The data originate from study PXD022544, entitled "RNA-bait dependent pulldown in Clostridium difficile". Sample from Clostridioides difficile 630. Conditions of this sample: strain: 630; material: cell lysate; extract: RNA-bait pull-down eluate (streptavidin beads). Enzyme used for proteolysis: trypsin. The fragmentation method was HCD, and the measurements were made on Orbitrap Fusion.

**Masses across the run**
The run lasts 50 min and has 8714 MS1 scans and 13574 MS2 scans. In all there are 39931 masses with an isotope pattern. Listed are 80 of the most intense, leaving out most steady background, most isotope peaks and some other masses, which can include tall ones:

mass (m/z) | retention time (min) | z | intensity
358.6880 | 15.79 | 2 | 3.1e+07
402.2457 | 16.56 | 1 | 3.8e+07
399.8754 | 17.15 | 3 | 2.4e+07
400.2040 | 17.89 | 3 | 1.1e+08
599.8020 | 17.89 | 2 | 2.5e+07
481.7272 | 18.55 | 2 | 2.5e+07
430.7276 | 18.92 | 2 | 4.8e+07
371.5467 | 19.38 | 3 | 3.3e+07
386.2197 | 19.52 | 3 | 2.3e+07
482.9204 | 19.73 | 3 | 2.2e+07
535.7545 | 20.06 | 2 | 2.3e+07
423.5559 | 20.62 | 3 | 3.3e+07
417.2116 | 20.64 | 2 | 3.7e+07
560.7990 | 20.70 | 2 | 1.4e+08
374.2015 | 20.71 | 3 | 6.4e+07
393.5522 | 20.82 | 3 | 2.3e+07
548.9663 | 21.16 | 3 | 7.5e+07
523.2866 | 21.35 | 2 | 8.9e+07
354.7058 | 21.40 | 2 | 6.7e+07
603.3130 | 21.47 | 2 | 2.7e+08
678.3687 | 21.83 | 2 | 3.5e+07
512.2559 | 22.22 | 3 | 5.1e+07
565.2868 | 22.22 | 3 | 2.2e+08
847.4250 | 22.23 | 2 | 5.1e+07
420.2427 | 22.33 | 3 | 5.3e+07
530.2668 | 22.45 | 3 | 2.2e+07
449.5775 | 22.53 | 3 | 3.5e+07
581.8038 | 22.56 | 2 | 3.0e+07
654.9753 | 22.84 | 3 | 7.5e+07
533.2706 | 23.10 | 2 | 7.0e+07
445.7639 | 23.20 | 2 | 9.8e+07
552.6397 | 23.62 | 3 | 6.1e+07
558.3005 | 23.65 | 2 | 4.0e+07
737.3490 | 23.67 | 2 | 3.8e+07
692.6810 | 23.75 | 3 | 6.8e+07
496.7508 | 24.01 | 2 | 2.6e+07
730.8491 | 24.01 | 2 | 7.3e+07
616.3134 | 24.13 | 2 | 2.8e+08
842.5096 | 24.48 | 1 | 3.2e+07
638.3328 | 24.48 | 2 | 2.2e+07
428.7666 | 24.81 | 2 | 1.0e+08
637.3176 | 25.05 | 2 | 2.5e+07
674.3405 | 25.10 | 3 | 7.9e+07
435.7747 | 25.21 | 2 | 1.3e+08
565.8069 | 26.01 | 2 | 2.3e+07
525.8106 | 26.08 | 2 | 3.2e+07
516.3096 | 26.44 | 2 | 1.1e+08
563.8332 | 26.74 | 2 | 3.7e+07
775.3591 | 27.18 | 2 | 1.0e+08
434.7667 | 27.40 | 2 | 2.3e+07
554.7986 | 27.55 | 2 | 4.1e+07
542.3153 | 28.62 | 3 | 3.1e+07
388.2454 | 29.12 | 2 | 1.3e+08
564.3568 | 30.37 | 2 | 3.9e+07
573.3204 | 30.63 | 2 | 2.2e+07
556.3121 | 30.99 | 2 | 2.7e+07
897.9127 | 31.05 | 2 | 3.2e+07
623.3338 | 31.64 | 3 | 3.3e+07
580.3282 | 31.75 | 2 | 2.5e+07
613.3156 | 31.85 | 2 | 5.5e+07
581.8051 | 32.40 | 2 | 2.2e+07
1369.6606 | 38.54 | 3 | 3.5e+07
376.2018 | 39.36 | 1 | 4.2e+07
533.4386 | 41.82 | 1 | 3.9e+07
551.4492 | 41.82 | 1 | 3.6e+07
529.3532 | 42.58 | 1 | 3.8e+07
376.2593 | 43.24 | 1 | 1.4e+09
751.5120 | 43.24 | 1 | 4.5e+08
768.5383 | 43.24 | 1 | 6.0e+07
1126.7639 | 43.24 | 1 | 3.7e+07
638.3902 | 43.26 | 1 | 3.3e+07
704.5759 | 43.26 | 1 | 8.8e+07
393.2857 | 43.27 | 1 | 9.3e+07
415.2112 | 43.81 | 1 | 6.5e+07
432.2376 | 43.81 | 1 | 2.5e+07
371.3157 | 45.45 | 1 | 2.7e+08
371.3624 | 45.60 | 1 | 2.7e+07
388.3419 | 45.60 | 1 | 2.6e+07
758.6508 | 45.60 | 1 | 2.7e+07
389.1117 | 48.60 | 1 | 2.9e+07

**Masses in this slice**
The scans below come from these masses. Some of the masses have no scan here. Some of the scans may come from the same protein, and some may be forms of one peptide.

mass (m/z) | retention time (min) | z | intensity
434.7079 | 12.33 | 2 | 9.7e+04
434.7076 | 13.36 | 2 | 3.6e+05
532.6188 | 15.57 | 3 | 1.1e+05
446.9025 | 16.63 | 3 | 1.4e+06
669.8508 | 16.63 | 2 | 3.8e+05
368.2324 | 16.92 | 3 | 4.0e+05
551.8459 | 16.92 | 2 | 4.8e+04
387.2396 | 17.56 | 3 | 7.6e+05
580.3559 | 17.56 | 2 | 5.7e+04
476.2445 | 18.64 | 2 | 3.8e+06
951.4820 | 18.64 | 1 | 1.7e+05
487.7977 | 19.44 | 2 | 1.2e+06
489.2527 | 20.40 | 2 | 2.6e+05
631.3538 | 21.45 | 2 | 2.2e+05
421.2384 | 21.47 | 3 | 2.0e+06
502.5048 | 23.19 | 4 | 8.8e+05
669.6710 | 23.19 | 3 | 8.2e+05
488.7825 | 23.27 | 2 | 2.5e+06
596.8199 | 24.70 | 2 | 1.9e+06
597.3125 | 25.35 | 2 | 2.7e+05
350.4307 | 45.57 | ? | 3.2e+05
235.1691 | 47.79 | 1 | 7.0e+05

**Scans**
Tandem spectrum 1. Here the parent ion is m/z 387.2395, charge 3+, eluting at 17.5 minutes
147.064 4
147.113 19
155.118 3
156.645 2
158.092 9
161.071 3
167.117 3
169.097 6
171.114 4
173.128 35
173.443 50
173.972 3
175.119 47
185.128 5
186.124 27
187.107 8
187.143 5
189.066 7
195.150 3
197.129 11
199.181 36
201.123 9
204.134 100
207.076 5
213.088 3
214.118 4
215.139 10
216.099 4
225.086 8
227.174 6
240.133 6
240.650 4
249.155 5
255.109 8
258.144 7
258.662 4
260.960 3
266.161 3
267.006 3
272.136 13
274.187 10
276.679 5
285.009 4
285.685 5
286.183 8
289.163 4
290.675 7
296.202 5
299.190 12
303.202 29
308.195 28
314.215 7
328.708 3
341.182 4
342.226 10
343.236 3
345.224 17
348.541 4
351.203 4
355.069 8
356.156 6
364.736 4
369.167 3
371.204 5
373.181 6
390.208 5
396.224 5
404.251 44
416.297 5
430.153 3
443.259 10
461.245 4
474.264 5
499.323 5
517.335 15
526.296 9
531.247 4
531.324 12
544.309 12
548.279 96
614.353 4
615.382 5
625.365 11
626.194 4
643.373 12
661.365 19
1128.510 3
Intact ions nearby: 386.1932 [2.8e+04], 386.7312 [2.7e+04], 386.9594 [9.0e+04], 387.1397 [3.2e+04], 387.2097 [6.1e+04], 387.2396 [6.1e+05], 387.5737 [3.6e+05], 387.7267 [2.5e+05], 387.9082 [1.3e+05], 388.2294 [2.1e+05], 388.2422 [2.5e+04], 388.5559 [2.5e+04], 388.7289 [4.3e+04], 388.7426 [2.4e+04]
Fragment matches: 147.113 -> y1+ +K; 204.134 -> y2+ +G; 303.202 -> y3+ +V; 404.251 -> y4+ +T; 517.335 -> y5+ +I; 186.124 -> b2+ +GK; 314.215 -> b3+ +K; 443.259 -> b4+ +E; 544.309 -> b5+ +T; 643.373 -> b6+ +V; 187.107 -> y2-NH3+; 499.323 -> y5-H2O+; 169.097 -> b2-NH3+; 526.296 -> b5-H2O+; 625.365 -> b6-H2O+; 615.382 -> a6+; 240.133 -> internal TVG-H2O; 258.144 -> internal TVG
Proposed sequence: GKKETVITVGK (prob. 0.99)
Source protein: ATP synthase gamma chain (atpG, Q180W7)

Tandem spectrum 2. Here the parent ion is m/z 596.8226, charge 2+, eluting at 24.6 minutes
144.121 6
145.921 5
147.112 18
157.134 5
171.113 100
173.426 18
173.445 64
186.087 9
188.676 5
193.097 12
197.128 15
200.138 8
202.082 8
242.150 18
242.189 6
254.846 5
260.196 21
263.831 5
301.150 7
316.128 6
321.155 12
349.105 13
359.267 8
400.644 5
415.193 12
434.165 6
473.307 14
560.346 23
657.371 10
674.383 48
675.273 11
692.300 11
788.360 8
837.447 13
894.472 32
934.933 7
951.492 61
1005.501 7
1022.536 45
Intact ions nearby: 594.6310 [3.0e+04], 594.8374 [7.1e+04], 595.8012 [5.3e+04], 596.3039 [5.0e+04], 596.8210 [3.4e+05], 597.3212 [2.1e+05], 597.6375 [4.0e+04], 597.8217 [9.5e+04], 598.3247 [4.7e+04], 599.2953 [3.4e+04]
Fragment matches: 147.112 -> y1+ +K; 260.196 -> y2+ +L; 359.267 -> y3+ +V; 473.307 -> y4+ +N; 560.346 -> y5+ +S; 674.383 -> y6+ +N; 837.447 -> y7+ +Y; 894.472 -> y8+ +G; 951.492 -> y9+ +G; 1022.536 -> y10+ +A; 171.113 -> b2+ +GL; 242.150 -> b3+ +A; 242.189 -> y2-H2O+; 1005.501 -> y10-NH3+; 186.087 -> internal AGG; 202.082 -> internal NS; 301.150 -> internal SNV; 415.193 -> internal NSNV
Proposed sequence: GLAGGYNSNVLK (prob. 0.99)
Source protein: ATP synthase gamma chain (atpG, Q180W7)

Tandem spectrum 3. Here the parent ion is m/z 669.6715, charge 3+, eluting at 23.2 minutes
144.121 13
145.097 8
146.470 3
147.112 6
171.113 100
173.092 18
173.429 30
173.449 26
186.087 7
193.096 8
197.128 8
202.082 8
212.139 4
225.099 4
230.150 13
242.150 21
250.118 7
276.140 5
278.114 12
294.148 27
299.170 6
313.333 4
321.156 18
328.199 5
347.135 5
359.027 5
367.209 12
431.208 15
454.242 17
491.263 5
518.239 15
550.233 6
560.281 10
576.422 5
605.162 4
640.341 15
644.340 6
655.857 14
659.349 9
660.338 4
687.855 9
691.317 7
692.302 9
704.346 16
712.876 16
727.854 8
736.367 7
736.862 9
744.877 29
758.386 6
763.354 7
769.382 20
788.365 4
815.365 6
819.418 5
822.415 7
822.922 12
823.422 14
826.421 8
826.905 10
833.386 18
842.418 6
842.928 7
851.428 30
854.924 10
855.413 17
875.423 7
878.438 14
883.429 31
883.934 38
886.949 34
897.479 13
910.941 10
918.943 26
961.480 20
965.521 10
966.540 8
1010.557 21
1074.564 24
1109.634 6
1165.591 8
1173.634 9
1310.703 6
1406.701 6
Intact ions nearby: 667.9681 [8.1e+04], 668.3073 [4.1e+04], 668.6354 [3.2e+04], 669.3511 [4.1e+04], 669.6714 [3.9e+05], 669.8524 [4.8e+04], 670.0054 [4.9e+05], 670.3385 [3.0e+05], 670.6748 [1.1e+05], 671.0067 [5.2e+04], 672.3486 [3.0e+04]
Against scan 2, the neutral mass is about 814.36 Da heavier. The peaks in common include scan 2's b2+, b3+ and y1+. Moved by the same mass: scan 2's y2+ to 1074.564 (y9+ here), y3+ to 1173.634 (y10+ here).
Fragment matches: 147.112 -> y1+ +K; 294.148 -> y2+ +M(+15.99); 431.208 -> y3+ +H; 518.239 -> y4+ +S; 704.346 -> y6+ +SV; 833.386 -> y7+ +E; 961.480 -> y8+ +K; 1074.564 -> y9+ +L; 1173.634 -> y10+ +V; 644.340 -> y11++ +N; 687.855 -> y12++ +S; 744.877 -> y13++ +N; 826.421 -> y14++ +Y; 854.924 -> y15++ +G; 883.429 -> y16++ +G; 918.943 -> y17++ +A; 171.113 -> b2+ +GL; 242.150 -> b3+ +A; 299.170 -> b4+ +G; 230.150 -> y2-CH4SO+; 276.140 -> y2-H2O+; 367.209 -> y3-CH4SO+; 454.242 -> y4-CH4SO+; 640.341 -> y6-CH4SO+; 769.382 -> y7-CH4SO+; 815.365 -> y7-H2O+; 897.479 -> y8-CH4SO+; 1010.557 -> y9-CH4SO+; 1109.634 -> y10-CH4SO+; 1310.703 -> y12-CH4SO+; 655.857 -> y12-CH4SO++; 712.876 -> y13-CH4SO++; 822.922 -> y15-CH4SO++; 851.428 -> y16-CH4SO++; 886.949 -> y17-CH4SO++; 736.862 -> b15-NH3++; 186.087 -> internal AGG; 278.114 -> internal GGY; 823.422 -> y15-CH4SO++ iso1; 883.934 -> y16++ iso1
Proposed sequence: GLAGGYNSNVLKESVSHM(+15.99)K (prob. 0.99)
Source protein: ATP synthase gamma chain (atpG, Q180W7)

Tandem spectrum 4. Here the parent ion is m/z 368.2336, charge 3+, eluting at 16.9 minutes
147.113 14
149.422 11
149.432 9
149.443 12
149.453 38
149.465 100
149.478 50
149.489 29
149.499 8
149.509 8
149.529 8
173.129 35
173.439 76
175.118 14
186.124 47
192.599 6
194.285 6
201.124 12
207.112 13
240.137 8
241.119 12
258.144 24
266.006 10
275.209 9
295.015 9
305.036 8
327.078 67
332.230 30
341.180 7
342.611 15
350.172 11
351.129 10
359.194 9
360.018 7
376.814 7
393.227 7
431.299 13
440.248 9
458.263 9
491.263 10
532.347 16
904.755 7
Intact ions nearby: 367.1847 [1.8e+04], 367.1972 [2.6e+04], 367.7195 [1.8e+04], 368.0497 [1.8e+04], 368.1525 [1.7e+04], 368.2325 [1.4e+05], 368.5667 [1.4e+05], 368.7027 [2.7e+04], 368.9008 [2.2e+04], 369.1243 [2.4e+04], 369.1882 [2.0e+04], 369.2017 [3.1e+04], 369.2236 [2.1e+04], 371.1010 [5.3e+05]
Fragment matches: 147.113 -> y1+ +K; 275.209 -> y2+ +K; 332.230 -> y3+ +G; 431.299 -> y4+ +V; 532.347 -> y5+ +T; 258.144 -> b2+ +KE; 359.194 -> b3+ +T; 458.263 -> b4+ +V; 240.137 -> b2-H2O+; 241.119 -> b2-NH3+; 341.180 -> b3-H2O+; 440.248 -> b4-H2O+
Proposed sequence: KETVITVGKK (prob. 0.99)
Source protein: ATP synthase gamma chain (atpG, Q180W7)

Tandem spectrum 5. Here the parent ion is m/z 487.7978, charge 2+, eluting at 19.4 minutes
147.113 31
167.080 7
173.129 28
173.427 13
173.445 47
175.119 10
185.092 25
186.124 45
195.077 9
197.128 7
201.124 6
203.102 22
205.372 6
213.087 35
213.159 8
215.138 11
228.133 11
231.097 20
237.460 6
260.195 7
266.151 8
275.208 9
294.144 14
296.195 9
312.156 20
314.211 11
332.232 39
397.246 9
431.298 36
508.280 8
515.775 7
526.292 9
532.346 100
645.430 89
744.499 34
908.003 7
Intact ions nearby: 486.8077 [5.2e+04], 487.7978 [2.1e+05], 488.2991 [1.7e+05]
Against scan 4, this peptide measures about 128.10 Da lighter. Recurring here: that scan's y1+, y2+, y3+, y4+ and y5+. Moved by the same mass: scan 4's b3+ to 231.097 (b2+ here).
Fragment matches: 147.113 -> y1+ +K; 275.208 -> y2+ +K; 332.232 -> y3+ +G; 431.298 -> y4+ +V; 532.346 -> y5+ +T; 645.430 -> y6+ +I; 744.499 -> y7+ +V; 231.097 -> b2+ +ET; 314.211 -> y6-H2O++; 213.087 -> b2-H2O+; 312.156 -> b3-H2O+; 526.292 -> b5-H2O+; 203.102 -> a2+; 173.129 -> internal TV-CO; 186.124 -> internal GK; 197.128 -> internal IT-H2O; 201.124 -> internal TV; 213.159 -> internal VI; 215.138 -> internal IT
Proposed sequence: ETVITVGKK (prob. 0.99)
Source protein: ATP synthase gamma chain (atpG, Q180W7)

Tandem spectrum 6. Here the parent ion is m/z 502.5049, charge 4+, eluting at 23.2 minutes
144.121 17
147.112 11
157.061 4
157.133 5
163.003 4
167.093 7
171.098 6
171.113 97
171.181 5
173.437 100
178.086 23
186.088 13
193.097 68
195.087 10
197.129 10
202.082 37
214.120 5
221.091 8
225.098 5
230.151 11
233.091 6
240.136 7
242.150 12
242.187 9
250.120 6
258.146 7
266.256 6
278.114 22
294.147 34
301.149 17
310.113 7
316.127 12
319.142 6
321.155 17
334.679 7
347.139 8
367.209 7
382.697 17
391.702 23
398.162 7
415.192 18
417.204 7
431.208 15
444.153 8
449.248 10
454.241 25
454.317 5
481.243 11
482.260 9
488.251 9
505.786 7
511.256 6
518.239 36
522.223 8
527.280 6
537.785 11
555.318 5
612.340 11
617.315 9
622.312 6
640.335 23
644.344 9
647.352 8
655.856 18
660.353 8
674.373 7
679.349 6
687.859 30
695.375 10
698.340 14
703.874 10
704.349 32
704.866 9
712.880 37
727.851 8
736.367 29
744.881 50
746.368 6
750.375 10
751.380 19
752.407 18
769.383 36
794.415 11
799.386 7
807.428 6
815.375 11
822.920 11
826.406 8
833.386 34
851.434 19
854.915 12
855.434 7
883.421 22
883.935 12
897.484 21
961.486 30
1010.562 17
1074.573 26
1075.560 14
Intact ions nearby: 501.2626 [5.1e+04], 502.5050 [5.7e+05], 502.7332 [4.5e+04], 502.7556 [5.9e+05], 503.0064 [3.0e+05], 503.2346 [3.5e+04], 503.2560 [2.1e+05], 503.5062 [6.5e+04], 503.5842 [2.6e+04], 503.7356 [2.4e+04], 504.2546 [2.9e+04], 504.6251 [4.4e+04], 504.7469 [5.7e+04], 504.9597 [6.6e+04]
The same neutral mass as scan 3, in a different charge state and at about the same time. Shared peaks include scan 3's y8+, y9+, y11++, y12++, y13++, y14++, y15++ and y16++.
Fragment matches: 147.112 -> y1+ +K; 294.147 -> y2+ +M(+15.99); 431.208 -> y3+ +H; 518.239 -> y4+ +S; 617.315 -> y5+ +V; 704.349 -> y6+ +S; 833.386 -> y7+ +E; 961.486 -> y8+ +K; 481.243 -> y8++; 1074.573 -> y9+ +L; 537.785 -> y9++; 644.344 -> y11++ +NV; 687.859 -> y12++ +S; 744.881 -> y13++ +N; 826.406 -> y14++ +Y; 854.915 -> y15++ +G; 883.421 -> y16++ +G; 488.251 -> y18++++ +LA; 171.113 -> b2+ +GL; 242.150 -> b3+ +A; 230.151 -> y2-CH4SO+; 367.209 -> y3-CH4SO+; 454.241 -> y4-CH4SO+; 769.383 -> y7-CH4SO+; 815.375 -> y7-H2O+; 897.484 -> y8-CH4SO+; 449.248 -> y8-CH4SO++; 1010.562 -> y9-CH4SO+; 505.786 -> y9-CH4SO++; 612.340 -> y11-CH4SO++; 655.856 -> y12-CH4SO++; 679.349 -> y12-NH3++; 712.880 -> y13-CH4SO++; 794.415 -> y14-CH4SO++; 822.920 -> y15-CH4SO++; 851.434 -> y16-CH4SO++; 736.367 -> b15-H2O++; 186.088 -> internal AGG; 278.114 -> internal GGY; 301.149 -> internal SNV; 316.127 -> internal NSN; 415.192 -> internal NSNV
Proposed sequence: GLAGGYNSNVLKESVSHM(+15.99)K (prob. 0.99)
Source protein: ATP synthase gamma chain (atpG, Q180W7)

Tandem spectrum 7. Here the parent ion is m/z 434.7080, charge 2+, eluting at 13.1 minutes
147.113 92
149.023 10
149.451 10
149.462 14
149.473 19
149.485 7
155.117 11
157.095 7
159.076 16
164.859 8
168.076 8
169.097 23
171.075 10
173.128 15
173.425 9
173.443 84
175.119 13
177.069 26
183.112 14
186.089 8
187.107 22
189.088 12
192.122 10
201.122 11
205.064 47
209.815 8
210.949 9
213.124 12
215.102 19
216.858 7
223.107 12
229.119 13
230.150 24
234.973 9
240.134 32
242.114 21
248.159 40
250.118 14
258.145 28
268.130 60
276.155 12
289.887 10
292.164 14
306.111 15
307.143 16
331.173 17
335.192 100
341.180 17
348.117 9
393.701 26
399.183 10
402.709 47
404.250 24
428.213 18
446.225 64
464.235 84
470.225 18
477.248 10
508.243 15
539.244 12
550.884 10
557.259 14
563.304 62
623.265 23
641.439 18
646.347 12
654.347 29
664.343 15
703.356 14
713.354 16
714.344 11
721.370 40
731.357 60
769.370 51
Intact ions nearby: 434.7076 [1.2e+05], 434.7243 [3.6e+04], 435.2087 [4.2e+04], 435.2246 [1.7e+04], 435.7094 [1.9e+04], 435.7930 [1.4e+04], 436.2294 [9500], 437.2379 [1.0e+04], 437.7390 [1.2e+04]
Fragment matches: 147.113 -> y1+ +K; 248.159 -> y2+ +T; 335.192 -> y3+ +S; 464.235 -> y4+ +E; 563.304 -> y5+ +V; 721.370 -> y7+ +GT; 205.064 -> b2+ +M(+15.99)G; 306.111 -> b3+ +T; 230.150 -> y2-H2O+; 446.225 -> y4-H2O+; 703.356 -> y7-H2O+; 242.114 -> b3-CH4SO+; 341.180 -> b4-CH4SO+; 470.225 -> b5-CH4SO+; 557.259 -> b6-CH4SO+; 177.069 -> a2+; 402.709 -> precursor-CH4SO++; 240.134 -> internal GTV-H2O; 258.145 -> internal GTV
Proposed sequence: M(+15.99)GTVESTK (prob. 0.99)
Source protein: ATP synthase gamma chain (atpG, Q180W7)

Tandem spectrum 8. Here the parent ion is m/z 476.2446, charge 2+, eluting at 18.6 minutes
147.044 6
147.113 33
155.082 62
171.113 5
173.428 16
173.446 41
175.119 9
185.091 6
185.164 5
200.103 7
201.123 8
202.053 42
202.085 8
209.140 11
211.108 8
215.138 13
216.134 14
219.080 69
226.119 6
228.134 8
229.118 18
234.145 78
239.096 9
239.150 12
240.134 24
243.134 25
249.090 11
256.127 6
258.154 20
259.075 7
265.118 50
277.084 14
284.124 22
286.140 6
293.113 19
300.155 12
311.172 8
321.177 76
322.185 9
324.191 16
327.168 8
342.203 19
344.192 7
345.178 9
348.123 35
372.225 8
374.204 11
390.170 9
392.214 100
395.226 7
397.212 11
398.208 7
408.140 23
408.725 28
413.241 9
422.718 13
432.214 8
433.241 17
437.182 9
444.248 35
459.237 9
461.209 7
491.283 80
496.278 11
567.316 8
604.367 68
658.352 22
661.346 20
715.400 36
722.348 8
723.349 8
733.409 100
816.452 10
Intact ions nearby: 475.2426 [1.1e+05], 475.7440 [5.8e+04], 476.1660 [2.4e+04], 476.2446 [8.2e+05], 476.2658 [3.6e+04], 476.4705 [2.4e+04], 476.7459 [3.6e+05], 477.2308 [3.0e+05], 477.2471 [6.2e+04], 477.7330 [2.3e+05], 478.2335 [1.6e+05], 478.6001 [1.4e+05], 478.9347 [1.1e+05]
Fragment matches: 147.113 -> y1+ +K; 234.145 -> y2+ +S; 321.177 -> y3+ +S; 392.214 -> y4+ +A; 491.283 -> y5+ +V; 604.367 -> y6+ +L; 733.409 -> y7+ +E; 219.080 -> b2+ +AM(+15.99); 348.123 -> b3+ +E; 461.209 -> b4+ +L; 216.134 -> y2-H2O+; 374.204 -> y4-H2O+; 715.400 -> y7-H2O+; 816.452 -> y8-CH4SO+; 432.214 -> y8-NH3++; 155.082 -> b2-CH4SO+; 284.124 -> b3-CH4SO+; 397.212 -> b4-CH4SO+; 496.278 -> b5-CH4SO+; 567.316 -> b6-CH4SO+; 444.248 -> precursor-CH4SO++; 171.113 -> internal VA; 215.138 -> internal EL-CO; 243.134 -> internal EL; 249.090 -> internal M(+15.99)E-CO; 259.075 -> internal M(+15.99)E-H2O; 277.084 -> internal M(+15.99)E; 324.191 -> internal ELV-H2O; 342.203 -> internal ELV; 345.178 -> internal VASS; 390.170 -> internal M(+15.99)EL; 413.241 -> internal ELVA
Proposed sequence: AM(+15.99)ELVASSK (prob. 0.99)
Source protein: ATP synthase gamma chain (atpG, Q180W7)

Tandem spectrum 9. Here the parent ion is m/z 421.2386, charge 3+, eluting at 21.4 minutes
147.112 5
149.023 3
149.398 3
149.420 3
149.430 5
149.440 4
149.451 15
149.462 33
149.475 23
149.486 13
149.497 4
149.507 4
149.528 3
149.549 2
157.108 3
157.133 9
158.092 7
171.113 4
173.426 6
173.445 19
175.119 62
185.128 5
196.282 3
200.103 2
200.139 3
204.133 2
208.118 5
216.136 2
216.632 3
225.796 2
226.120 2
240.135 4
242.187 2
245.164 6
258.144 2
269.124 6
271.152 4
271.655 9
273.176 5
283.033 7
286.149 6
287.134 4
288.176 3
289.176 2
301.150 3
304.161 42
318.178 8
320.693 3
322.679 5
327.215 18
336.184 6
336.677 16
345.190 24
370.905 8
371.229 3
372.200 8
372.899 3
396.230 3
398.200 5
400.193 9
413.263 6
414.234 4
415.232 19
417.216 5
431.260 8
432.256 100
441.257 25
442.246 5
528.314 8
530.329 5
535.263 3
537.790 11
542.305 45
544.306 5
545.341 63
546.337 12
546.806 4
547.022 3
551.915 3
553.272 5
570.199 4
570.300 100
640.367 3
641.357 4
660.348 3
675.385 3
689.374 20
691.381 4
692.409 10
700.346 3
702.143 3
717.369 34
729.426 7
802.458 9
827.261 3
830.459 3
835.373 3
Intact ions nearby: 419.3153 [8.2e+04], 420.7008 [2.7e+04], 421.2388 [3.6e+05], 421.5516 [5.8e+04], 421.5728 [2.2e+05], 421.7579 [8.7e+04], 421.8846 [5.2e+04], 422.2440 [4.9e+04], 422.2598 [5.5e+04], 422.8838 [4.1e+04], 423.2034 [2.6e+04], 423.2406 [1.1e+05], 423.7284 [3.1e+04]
Fragment matches: 175.119 -> y1+ +R; 304.161 -> y2+ +E; 432.256 -> y3+ +K; 216.632 -> y3++; 545.341 -> y4+ +L; 273.176 -> y4++; 692.409 -> y5+ +F; 171.113 -> b2+ +GI; 327.215 -> b3+ +R; 441.257 -> b4+ +N; 570.300 -> b5+ +E; 717.369 -> b6+ +F; 830.459 -> b7+ +L; 157.108 -> y1-H2O+; 158.092 -> y1-NH3+; 286.149 -> y2-H2O+; 287.134 -> y2-NH3+; 208.118 -> y3-NH3++; 528.314 -> y4-NH3+; 675.385 -> y5-NH3+; 537.790 -> y8-NH3++; 553.272 -> b5-NH3+; 700.346 -> b6-NH3+; 413.263 -> a4+; 542.305 -> a5+; 689.374 -> a6+; 802.458 -> a7+; 415.232 -> precursor-H2O+++; 240.135 -> internal KE-H2O; 242.187 -> internal LK; 258.144 -> internal KE; 271.152 -> internal RN; 371.229 -> internal LKE; 400.193 -> internal RNE
Proposed sequence: GIRNEFLKER (prob. 0.99)
Source protein: ATP synthase gamma chain (atpG, Q180W7)

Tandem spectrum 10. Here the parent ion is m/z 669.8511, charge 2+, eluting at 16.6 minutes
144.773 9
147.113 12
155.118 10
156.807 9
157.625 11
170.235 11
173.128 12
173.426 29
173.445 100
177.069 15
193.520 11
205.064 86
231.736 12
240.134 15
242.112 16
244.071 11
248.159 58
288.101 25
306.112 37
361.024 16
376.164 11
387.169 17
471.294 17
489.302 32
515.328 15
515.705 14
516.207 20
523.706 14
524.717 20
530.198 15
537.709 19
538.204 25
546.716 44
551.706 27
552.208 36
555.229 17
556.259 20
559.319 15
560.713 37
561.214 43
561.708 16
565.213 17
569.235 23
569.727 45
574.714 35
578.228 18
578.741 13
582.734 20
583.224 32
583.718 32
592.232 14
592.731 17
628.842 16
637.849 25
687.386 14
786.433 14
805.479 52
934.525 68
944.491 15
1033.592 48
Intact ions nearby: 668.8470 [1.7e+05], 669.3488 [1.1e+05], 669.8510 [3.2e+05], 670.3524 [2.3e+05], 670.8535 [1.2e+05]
Against scan 7, this peptide measures about 470.29 Da heavier. Recurring here: scan 7's b2+, b3+, y1+ and y2+. Shifted by that mass: scan 7's y3+ to 805.479 (y7+ here), y4+ to 934.525 (y8+ here), y5+ to 1033.592 (y9+ here).
Fragment matches: 147.113 -> y1+ +K; 248.159 -> y2+ +T; 489.302 -> y4+ +QI; 805.479 -> y7+ +STK; 934.525 -> y8+ +E; 1033.592 -> y9+ +V; 205.064 -> b2+ +M(+15.99)G; 306.112 -> b3+ +T; 471.294 -> y4-H2O+; 242.112 -> b3-CH4SO+; 288.101 -> b3-H2O+; 387.169 -> b4-H2O+; 516.207 -> b5-H2O+; 177.069 -> a2+; 637.849 -> precursor-CH4SO++
Proposed sequence: M(+15.99)GTVESTKQITK (prob. 0.99)
Source protein: ATP synthase gamma chain (atpG, Q180W7)

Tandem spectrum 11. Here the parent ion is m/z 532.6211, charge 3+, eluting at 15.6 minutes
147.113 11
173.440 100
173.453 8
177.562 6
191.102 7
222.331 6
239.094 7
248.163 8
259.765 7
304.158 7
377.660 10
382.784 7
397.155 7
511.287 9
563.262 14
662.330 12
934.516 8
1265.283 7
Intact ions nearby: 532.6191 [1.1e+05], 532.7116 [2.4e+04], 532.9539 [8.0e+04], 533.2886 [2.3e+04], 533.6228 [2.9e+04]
Compared with scan 10, this peptide measures about 257.15 Da heavier. Shared peaks include that scan's y1+, y2+ and y8+. Shifted by that mass: that scan's b3+ to 563.262 (b5+ here).
Fragment matches: 147.113 -> y1+ +K; 248.163 -> y2+ +T; 934.516 -> y8+; 563.262 -> b5+; 662.330 -> b6+ +V; 511.287 -> precursor-CH4SO+++
Proposed sequence: TRM(+15.99)GTVESTKQITK (prob. 0.80); or something unlisted (prob. 0.20)
Source protein: ATP synthase gamma chain (atpG, Q180W7), if the peptide is right

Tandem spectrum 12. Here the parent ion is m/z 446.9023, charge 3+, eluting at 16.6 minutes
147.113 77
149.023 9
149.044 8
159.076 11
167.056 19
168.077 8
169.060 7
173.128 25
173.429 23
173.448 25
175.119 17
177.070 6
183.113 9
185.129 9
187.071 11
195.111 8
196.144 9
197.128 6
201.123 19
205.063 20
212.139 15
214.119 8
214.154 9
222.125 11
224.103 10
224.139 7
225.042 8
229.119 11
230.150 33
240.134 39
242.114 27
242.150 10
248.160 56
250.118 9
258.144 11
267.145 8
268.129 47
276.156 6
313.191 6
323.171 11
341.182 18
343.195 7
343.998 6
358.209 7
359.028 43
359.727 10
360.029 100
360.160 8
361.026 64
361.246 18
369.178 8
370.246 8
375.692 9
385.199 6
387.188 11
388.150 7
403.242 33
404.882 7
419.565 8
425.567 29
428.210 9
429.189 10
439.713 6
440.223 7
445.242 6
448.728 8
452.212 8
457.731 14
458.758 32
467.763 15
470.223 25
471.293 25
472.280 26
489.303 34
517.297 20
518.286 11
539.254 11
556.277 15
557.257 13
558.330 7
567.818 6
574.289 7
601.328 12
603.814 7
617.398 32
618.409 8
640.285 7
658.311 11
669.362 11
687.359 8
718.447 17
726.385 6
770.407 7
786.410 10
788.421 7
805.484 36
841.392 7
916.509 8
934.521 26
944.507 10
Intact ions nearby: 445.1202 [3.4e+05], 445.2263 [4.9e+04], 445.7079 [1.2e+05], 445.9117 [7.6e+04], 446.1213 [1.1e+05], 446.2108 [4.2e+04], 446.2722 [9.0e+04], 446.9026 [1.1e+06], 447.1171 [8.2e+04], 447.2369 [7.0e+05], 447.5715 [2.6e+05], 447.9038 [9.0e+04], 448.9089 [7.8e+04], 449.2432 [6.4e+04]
The same neutral mass as scan 10, in a different charge state and at about the same time. Recurring here: that scan's b2+, y1+, y2+, y4+, y7+ and y8+.
Fragment matches: 147.113 -> y1+ +K; 248.160 -> y2+ +T; 361.246 -> y3+ +I; 489.303 -> y4+ +Q; 617.398 -> y5+ +K; 718.447 -> y6+ +T; 359.727 -> y6++; 805.484 -> y7+ +S; 403.242 -> y7++; 934.521 -> y8+ +E; 467.763 -> y8++; 517.297 -> y9++ +V; 567.818 -> y10++ +T; 205.063 -> b2+ +M(+15.99)G; 230.150 -> y2-H2O+; 471.293 -> y4-H2O+; 472.280 -> y4-NH3+; 916.509 -> y8-H2O+; 458.758 -> y8-H2O++; 242.114 -> b3-CH4SO+; 341.182 -> b4-CH4SO+; 470.223 -> b5-CH4SO+; 557.257 -> b6-CH4SO+; 177.070 -> a2+; 425.567 -> precursor-CH4SO+++; 240.134 -> internal GTV-H2O; 258.144 -> internal GTV; 343.195 -> internal QIT; 358.209 -> internal TKQ; 370.246 -> internal KQI; 387.188 -> internal GTVE; 445.242 -> internal STKQ
Proposed sequence: M(+15.99)GTVESTKQITK (prob. 0.99)
Source protein: ATP synthase gamma chain (atpG, Q180W7)

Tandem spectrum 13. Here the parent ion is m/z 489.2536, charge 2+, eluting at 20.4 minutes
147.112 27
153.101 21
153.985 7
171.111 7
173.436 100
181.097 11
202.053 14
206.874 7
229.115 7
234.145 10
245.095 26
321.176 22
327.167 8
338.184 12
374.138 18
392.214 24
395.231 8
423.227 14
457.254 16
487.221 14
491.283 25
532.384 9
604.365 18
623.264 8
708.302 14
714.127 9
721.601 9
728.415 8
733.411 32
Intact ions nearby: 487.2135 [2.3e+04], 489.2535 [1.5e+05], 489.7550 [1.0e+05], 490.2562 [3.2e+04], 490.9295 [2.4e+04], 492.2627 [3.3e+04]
Against scan 8, this peptide measures about 26.02 Da heavier. Recurring here: scan 8's y1+, y2+, y3+, y4+, y5+, y6+ and y7+. Moved by the same mass: scan 8's b2+ to 245.095, b3+ to 374.138, b4+ to 487.221.
Fragment matches: 147.112 -> y1+ +K; 234.145 -> y2+ +S; 321.176 -> y3+ +S; 392.214 -> y4+ +A; 491.283 -> y5+ +V; 604.365 -> y6+ +L; 733.411 -> y7+ +E; 245.095 -> b2+ +(+42.01)-AM; 374.138 -> b3+ +E; 487.221 -> b4+ +L; 171.111 -> internal VA
Proposed sequence: (+42.01)-AMELVASSK (prob. 0.90)
Source protein: ATP synthase gamma chain (atpG, Q180W7)

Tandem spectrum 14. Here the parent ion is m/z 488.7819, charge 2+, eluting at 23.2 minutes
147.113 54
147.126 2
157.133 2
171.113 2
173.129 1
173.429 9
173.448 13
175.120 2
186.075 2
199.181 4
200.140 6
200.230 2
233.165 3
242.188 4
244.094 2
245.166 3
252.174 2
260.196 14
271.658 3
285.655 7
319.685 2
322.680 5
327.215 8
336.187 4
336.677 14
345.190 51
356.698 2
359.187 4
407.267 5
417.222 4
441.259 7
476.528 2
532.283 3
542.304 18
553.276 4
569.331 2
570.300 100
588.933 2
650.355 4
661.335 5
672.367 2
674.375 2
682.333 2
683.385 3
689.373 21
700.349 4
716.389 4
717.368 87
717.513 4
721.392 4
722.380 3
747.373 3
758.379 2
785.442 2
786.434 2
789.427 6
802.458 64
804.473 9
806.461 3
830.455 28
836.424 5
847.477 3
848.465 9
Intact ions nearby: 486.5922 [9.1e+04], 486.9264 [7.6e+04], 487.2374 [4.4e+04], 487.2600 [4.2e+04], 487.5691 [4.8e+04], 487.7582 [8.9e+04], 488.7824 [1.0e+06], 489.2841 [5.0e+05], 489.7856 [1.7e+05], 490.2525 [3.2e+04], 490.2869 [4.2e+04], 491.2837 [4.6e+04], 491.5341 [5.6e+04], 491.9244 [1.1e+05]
Against scan 9, the neutral mass is about 285.14 Da lighter. The peaks in common include that scan's b2+, b3+, b4+, b5+, b6+ and b7+. Shifted by that mass: that scan's y3+ to 147.113 (y1+ here), y4+ to 260.196 (y2+ here), y5+ to 407.267 (y3+ here).
Fragment matches: 147.113 -> y1+ +K; 260.196 -> y2+ +L; 407.267 -> y3+ +F; 650.355 -> y5+ +NE; 806.461 -> y6+ +R; 171.113 -> b2+ +GI; 327.215 -> b3+ +R; 441.259 -> b4+ +N; 570.300 -> b5+ +E; 285.655 -> b5++; 717.368 -> b6+ +F; 359.187 -> b6++; 830.455 -> b7+ +L; 242.188 -> y2-H2O+; 789.427 -> y6-NH3+; 553.276 -> b5-NH3+; 700.349 -> b6-NH3+; 542.304 -> a5+; 689.373 -> a6+; 802.458 -> a7+; 244.094 -> internal NE
Proposed sequence: GIRNEFLK (prob. 0.99)
Source protein: ATP synthase gamma chain (atpG, Q180W7)

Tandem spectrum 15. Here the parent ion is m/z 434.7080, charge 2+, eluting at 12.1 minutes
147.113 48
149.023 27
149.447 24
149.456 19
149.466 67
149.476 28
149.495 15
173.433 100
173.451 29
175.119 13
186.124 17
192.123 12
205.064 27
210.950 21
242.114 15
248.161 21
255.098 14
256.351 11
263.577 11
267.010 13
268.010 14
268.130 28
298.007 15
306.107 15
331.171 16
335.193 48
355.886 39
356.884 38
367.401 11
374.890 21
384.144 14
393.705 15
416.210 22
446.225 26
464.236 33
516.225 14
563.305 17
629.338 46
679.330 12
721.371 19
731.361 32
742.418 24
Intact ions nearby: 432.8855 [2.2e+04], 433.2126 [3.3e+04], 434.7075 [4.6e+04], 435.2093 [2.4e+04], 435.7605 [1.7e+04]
Same precursor as scan 7. The peaks in common include scan 7's b2+, y1+, y2+, y3+, y4+, y5+ and y7+.
Fragment matches: 147.113 -> y1+ +K; 248.161 -> y2+ +T; 335.193 -> y3+ +S; 464.236 -> y4+ +E; 563.305 -> y5+ +V; 721.371 -> y7+ +GT; 205.064 -> b2+ +M(+15.99)G; 446.225 -> y4-H2O+; 242.114 -> b3-CH4SO+
Proposed sequence: M(+15.99)GTVESTK (prob. 0.99)
Source protein: ATP synthase gamma chain (atpG, Q180W7)

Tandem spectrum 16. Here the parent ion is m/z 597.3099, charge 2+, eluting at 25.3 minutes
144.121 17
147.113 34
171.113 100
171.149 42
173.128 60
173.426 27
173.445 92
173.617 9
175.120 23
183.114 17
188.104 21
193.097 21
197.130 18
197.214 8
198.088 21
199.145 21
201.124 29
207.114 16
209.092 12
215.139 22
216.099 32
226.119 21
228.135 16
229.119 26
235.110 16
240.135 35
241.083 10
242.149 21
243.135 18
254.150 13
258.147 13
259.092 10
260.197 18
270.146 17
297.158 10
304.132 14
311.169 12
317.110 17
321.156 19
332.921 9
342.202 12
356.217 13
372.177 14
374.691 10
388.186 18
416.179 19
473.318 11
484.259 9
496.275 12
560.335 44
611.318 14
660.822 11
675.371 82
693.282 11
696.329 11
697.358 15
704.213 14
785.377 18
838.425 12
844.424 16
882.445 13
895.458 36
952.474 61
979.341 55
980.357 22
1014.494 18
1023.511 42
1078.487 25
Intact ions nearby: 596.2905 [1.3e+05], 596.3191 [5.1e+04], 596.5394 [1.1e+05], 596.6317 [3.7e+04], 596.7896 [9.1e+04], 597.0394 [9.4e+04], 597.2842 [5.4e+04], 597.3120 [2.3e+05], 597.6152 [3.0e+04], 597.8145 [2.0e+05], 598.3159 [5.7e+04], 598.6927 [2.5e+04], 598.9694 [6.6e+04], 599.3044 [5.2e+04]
Compared with scan 2, this peptide measures about 0.97 Da heavier. Recurring here: scan 2's b2+, b3+, y1+, y2+, y4+ and y5+. Shifted by that mass: scan 2's y6+ to 675.371, y7+ to 838.425, y8+ to 895.458, y9+ to 952.474, y10+ to 1023.511.
Fragment matches: 147.113 -> y1+ +K; 260.197 -> y2+ +L; 473.318 -> y4+ +NV; 560.335 -> y5+ +S; 675.371 -> y6+ +N(+0.98); 838.425 -> y7+ +Y; 895.458 -> y8+ +G; 952.474 -> y9+ +G; 1023.511 -> y10+ +A; 171.113 -> b2+ +GL; 242.149 -> b3+ +A; 317.110 -> internal N(+0.98)SN; 416.179 -> internal N(+0.98)SNV
Proposed sequence: GLAGGYN(+0.98)SNVLK (prob. 0.98)
Source protein: ATP synthase gamma chain (atpG, Q180W7)

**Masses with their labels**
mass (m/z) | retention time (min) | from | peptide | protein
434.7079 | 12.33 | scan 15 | M(+15.99)GTVESTK | atpG
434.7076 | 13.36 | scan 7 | M(+15.99)GTVESTK | atpG
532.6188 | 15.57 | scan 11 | TRM(+15.99)GTVESTKQITK (uncertain) | atpG, if the peptide is right
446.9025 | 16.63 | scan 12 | M(+15.99)GTVESTKQITK | atpG
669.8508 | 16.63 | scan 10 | M(+15.99)GTVESTKQITK | atpG
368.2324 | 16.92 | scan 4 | KETVITVGKK | atpG
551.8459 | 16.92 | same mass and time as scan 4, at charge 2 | KETVITVGKK | atpG
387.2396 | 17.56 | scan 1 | GKKETVITVGK | atpG
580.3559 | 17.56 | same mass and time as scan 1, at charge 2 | GKKETVITVGK | atpG
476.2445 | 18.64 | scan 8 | AM(+15.99)ELVASSK | atpG
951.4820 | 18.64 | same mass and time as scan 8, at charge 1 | AM(+15.99)ELVASSK | atpG
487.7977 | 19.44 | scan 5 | ETVITVGKK | atpG
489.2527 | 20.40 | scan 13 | (+42.01)-AMELVASSK | atpG
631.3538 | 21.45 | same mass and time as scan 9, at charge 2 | GIRNEFLKER | atpG
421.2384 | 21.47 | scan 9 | GIRNEFLKER | atpG
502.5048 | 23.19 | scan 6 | GLAGGYNSNVLKESVSHM(+15.99)K | atpG
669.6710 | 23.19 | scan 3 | GLAGGYNSNVLKESVSHM(+15.99)K | atpG
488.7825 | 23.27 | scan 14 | GIRNEFLK | atpG
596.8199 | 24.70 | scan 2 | GLAGGYNSNVLK | atpG
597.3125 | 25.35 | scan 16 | GLAGGYN(+0.98)SNVLK | atpG
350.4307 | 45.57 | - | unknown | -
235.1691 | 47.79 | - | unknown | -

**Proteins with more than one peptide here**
- Scans 1, 2, 3, 4, 5, 6, 7, 8, 9, 10, 12, 13, 14, 15 and 16: 10 peptides of ATP synthase gamma chain (atpG, Q180W7). These scans cover residues 13-33, 64-73 and 88-118 of its 292 residues. Scan 11 may belong here too.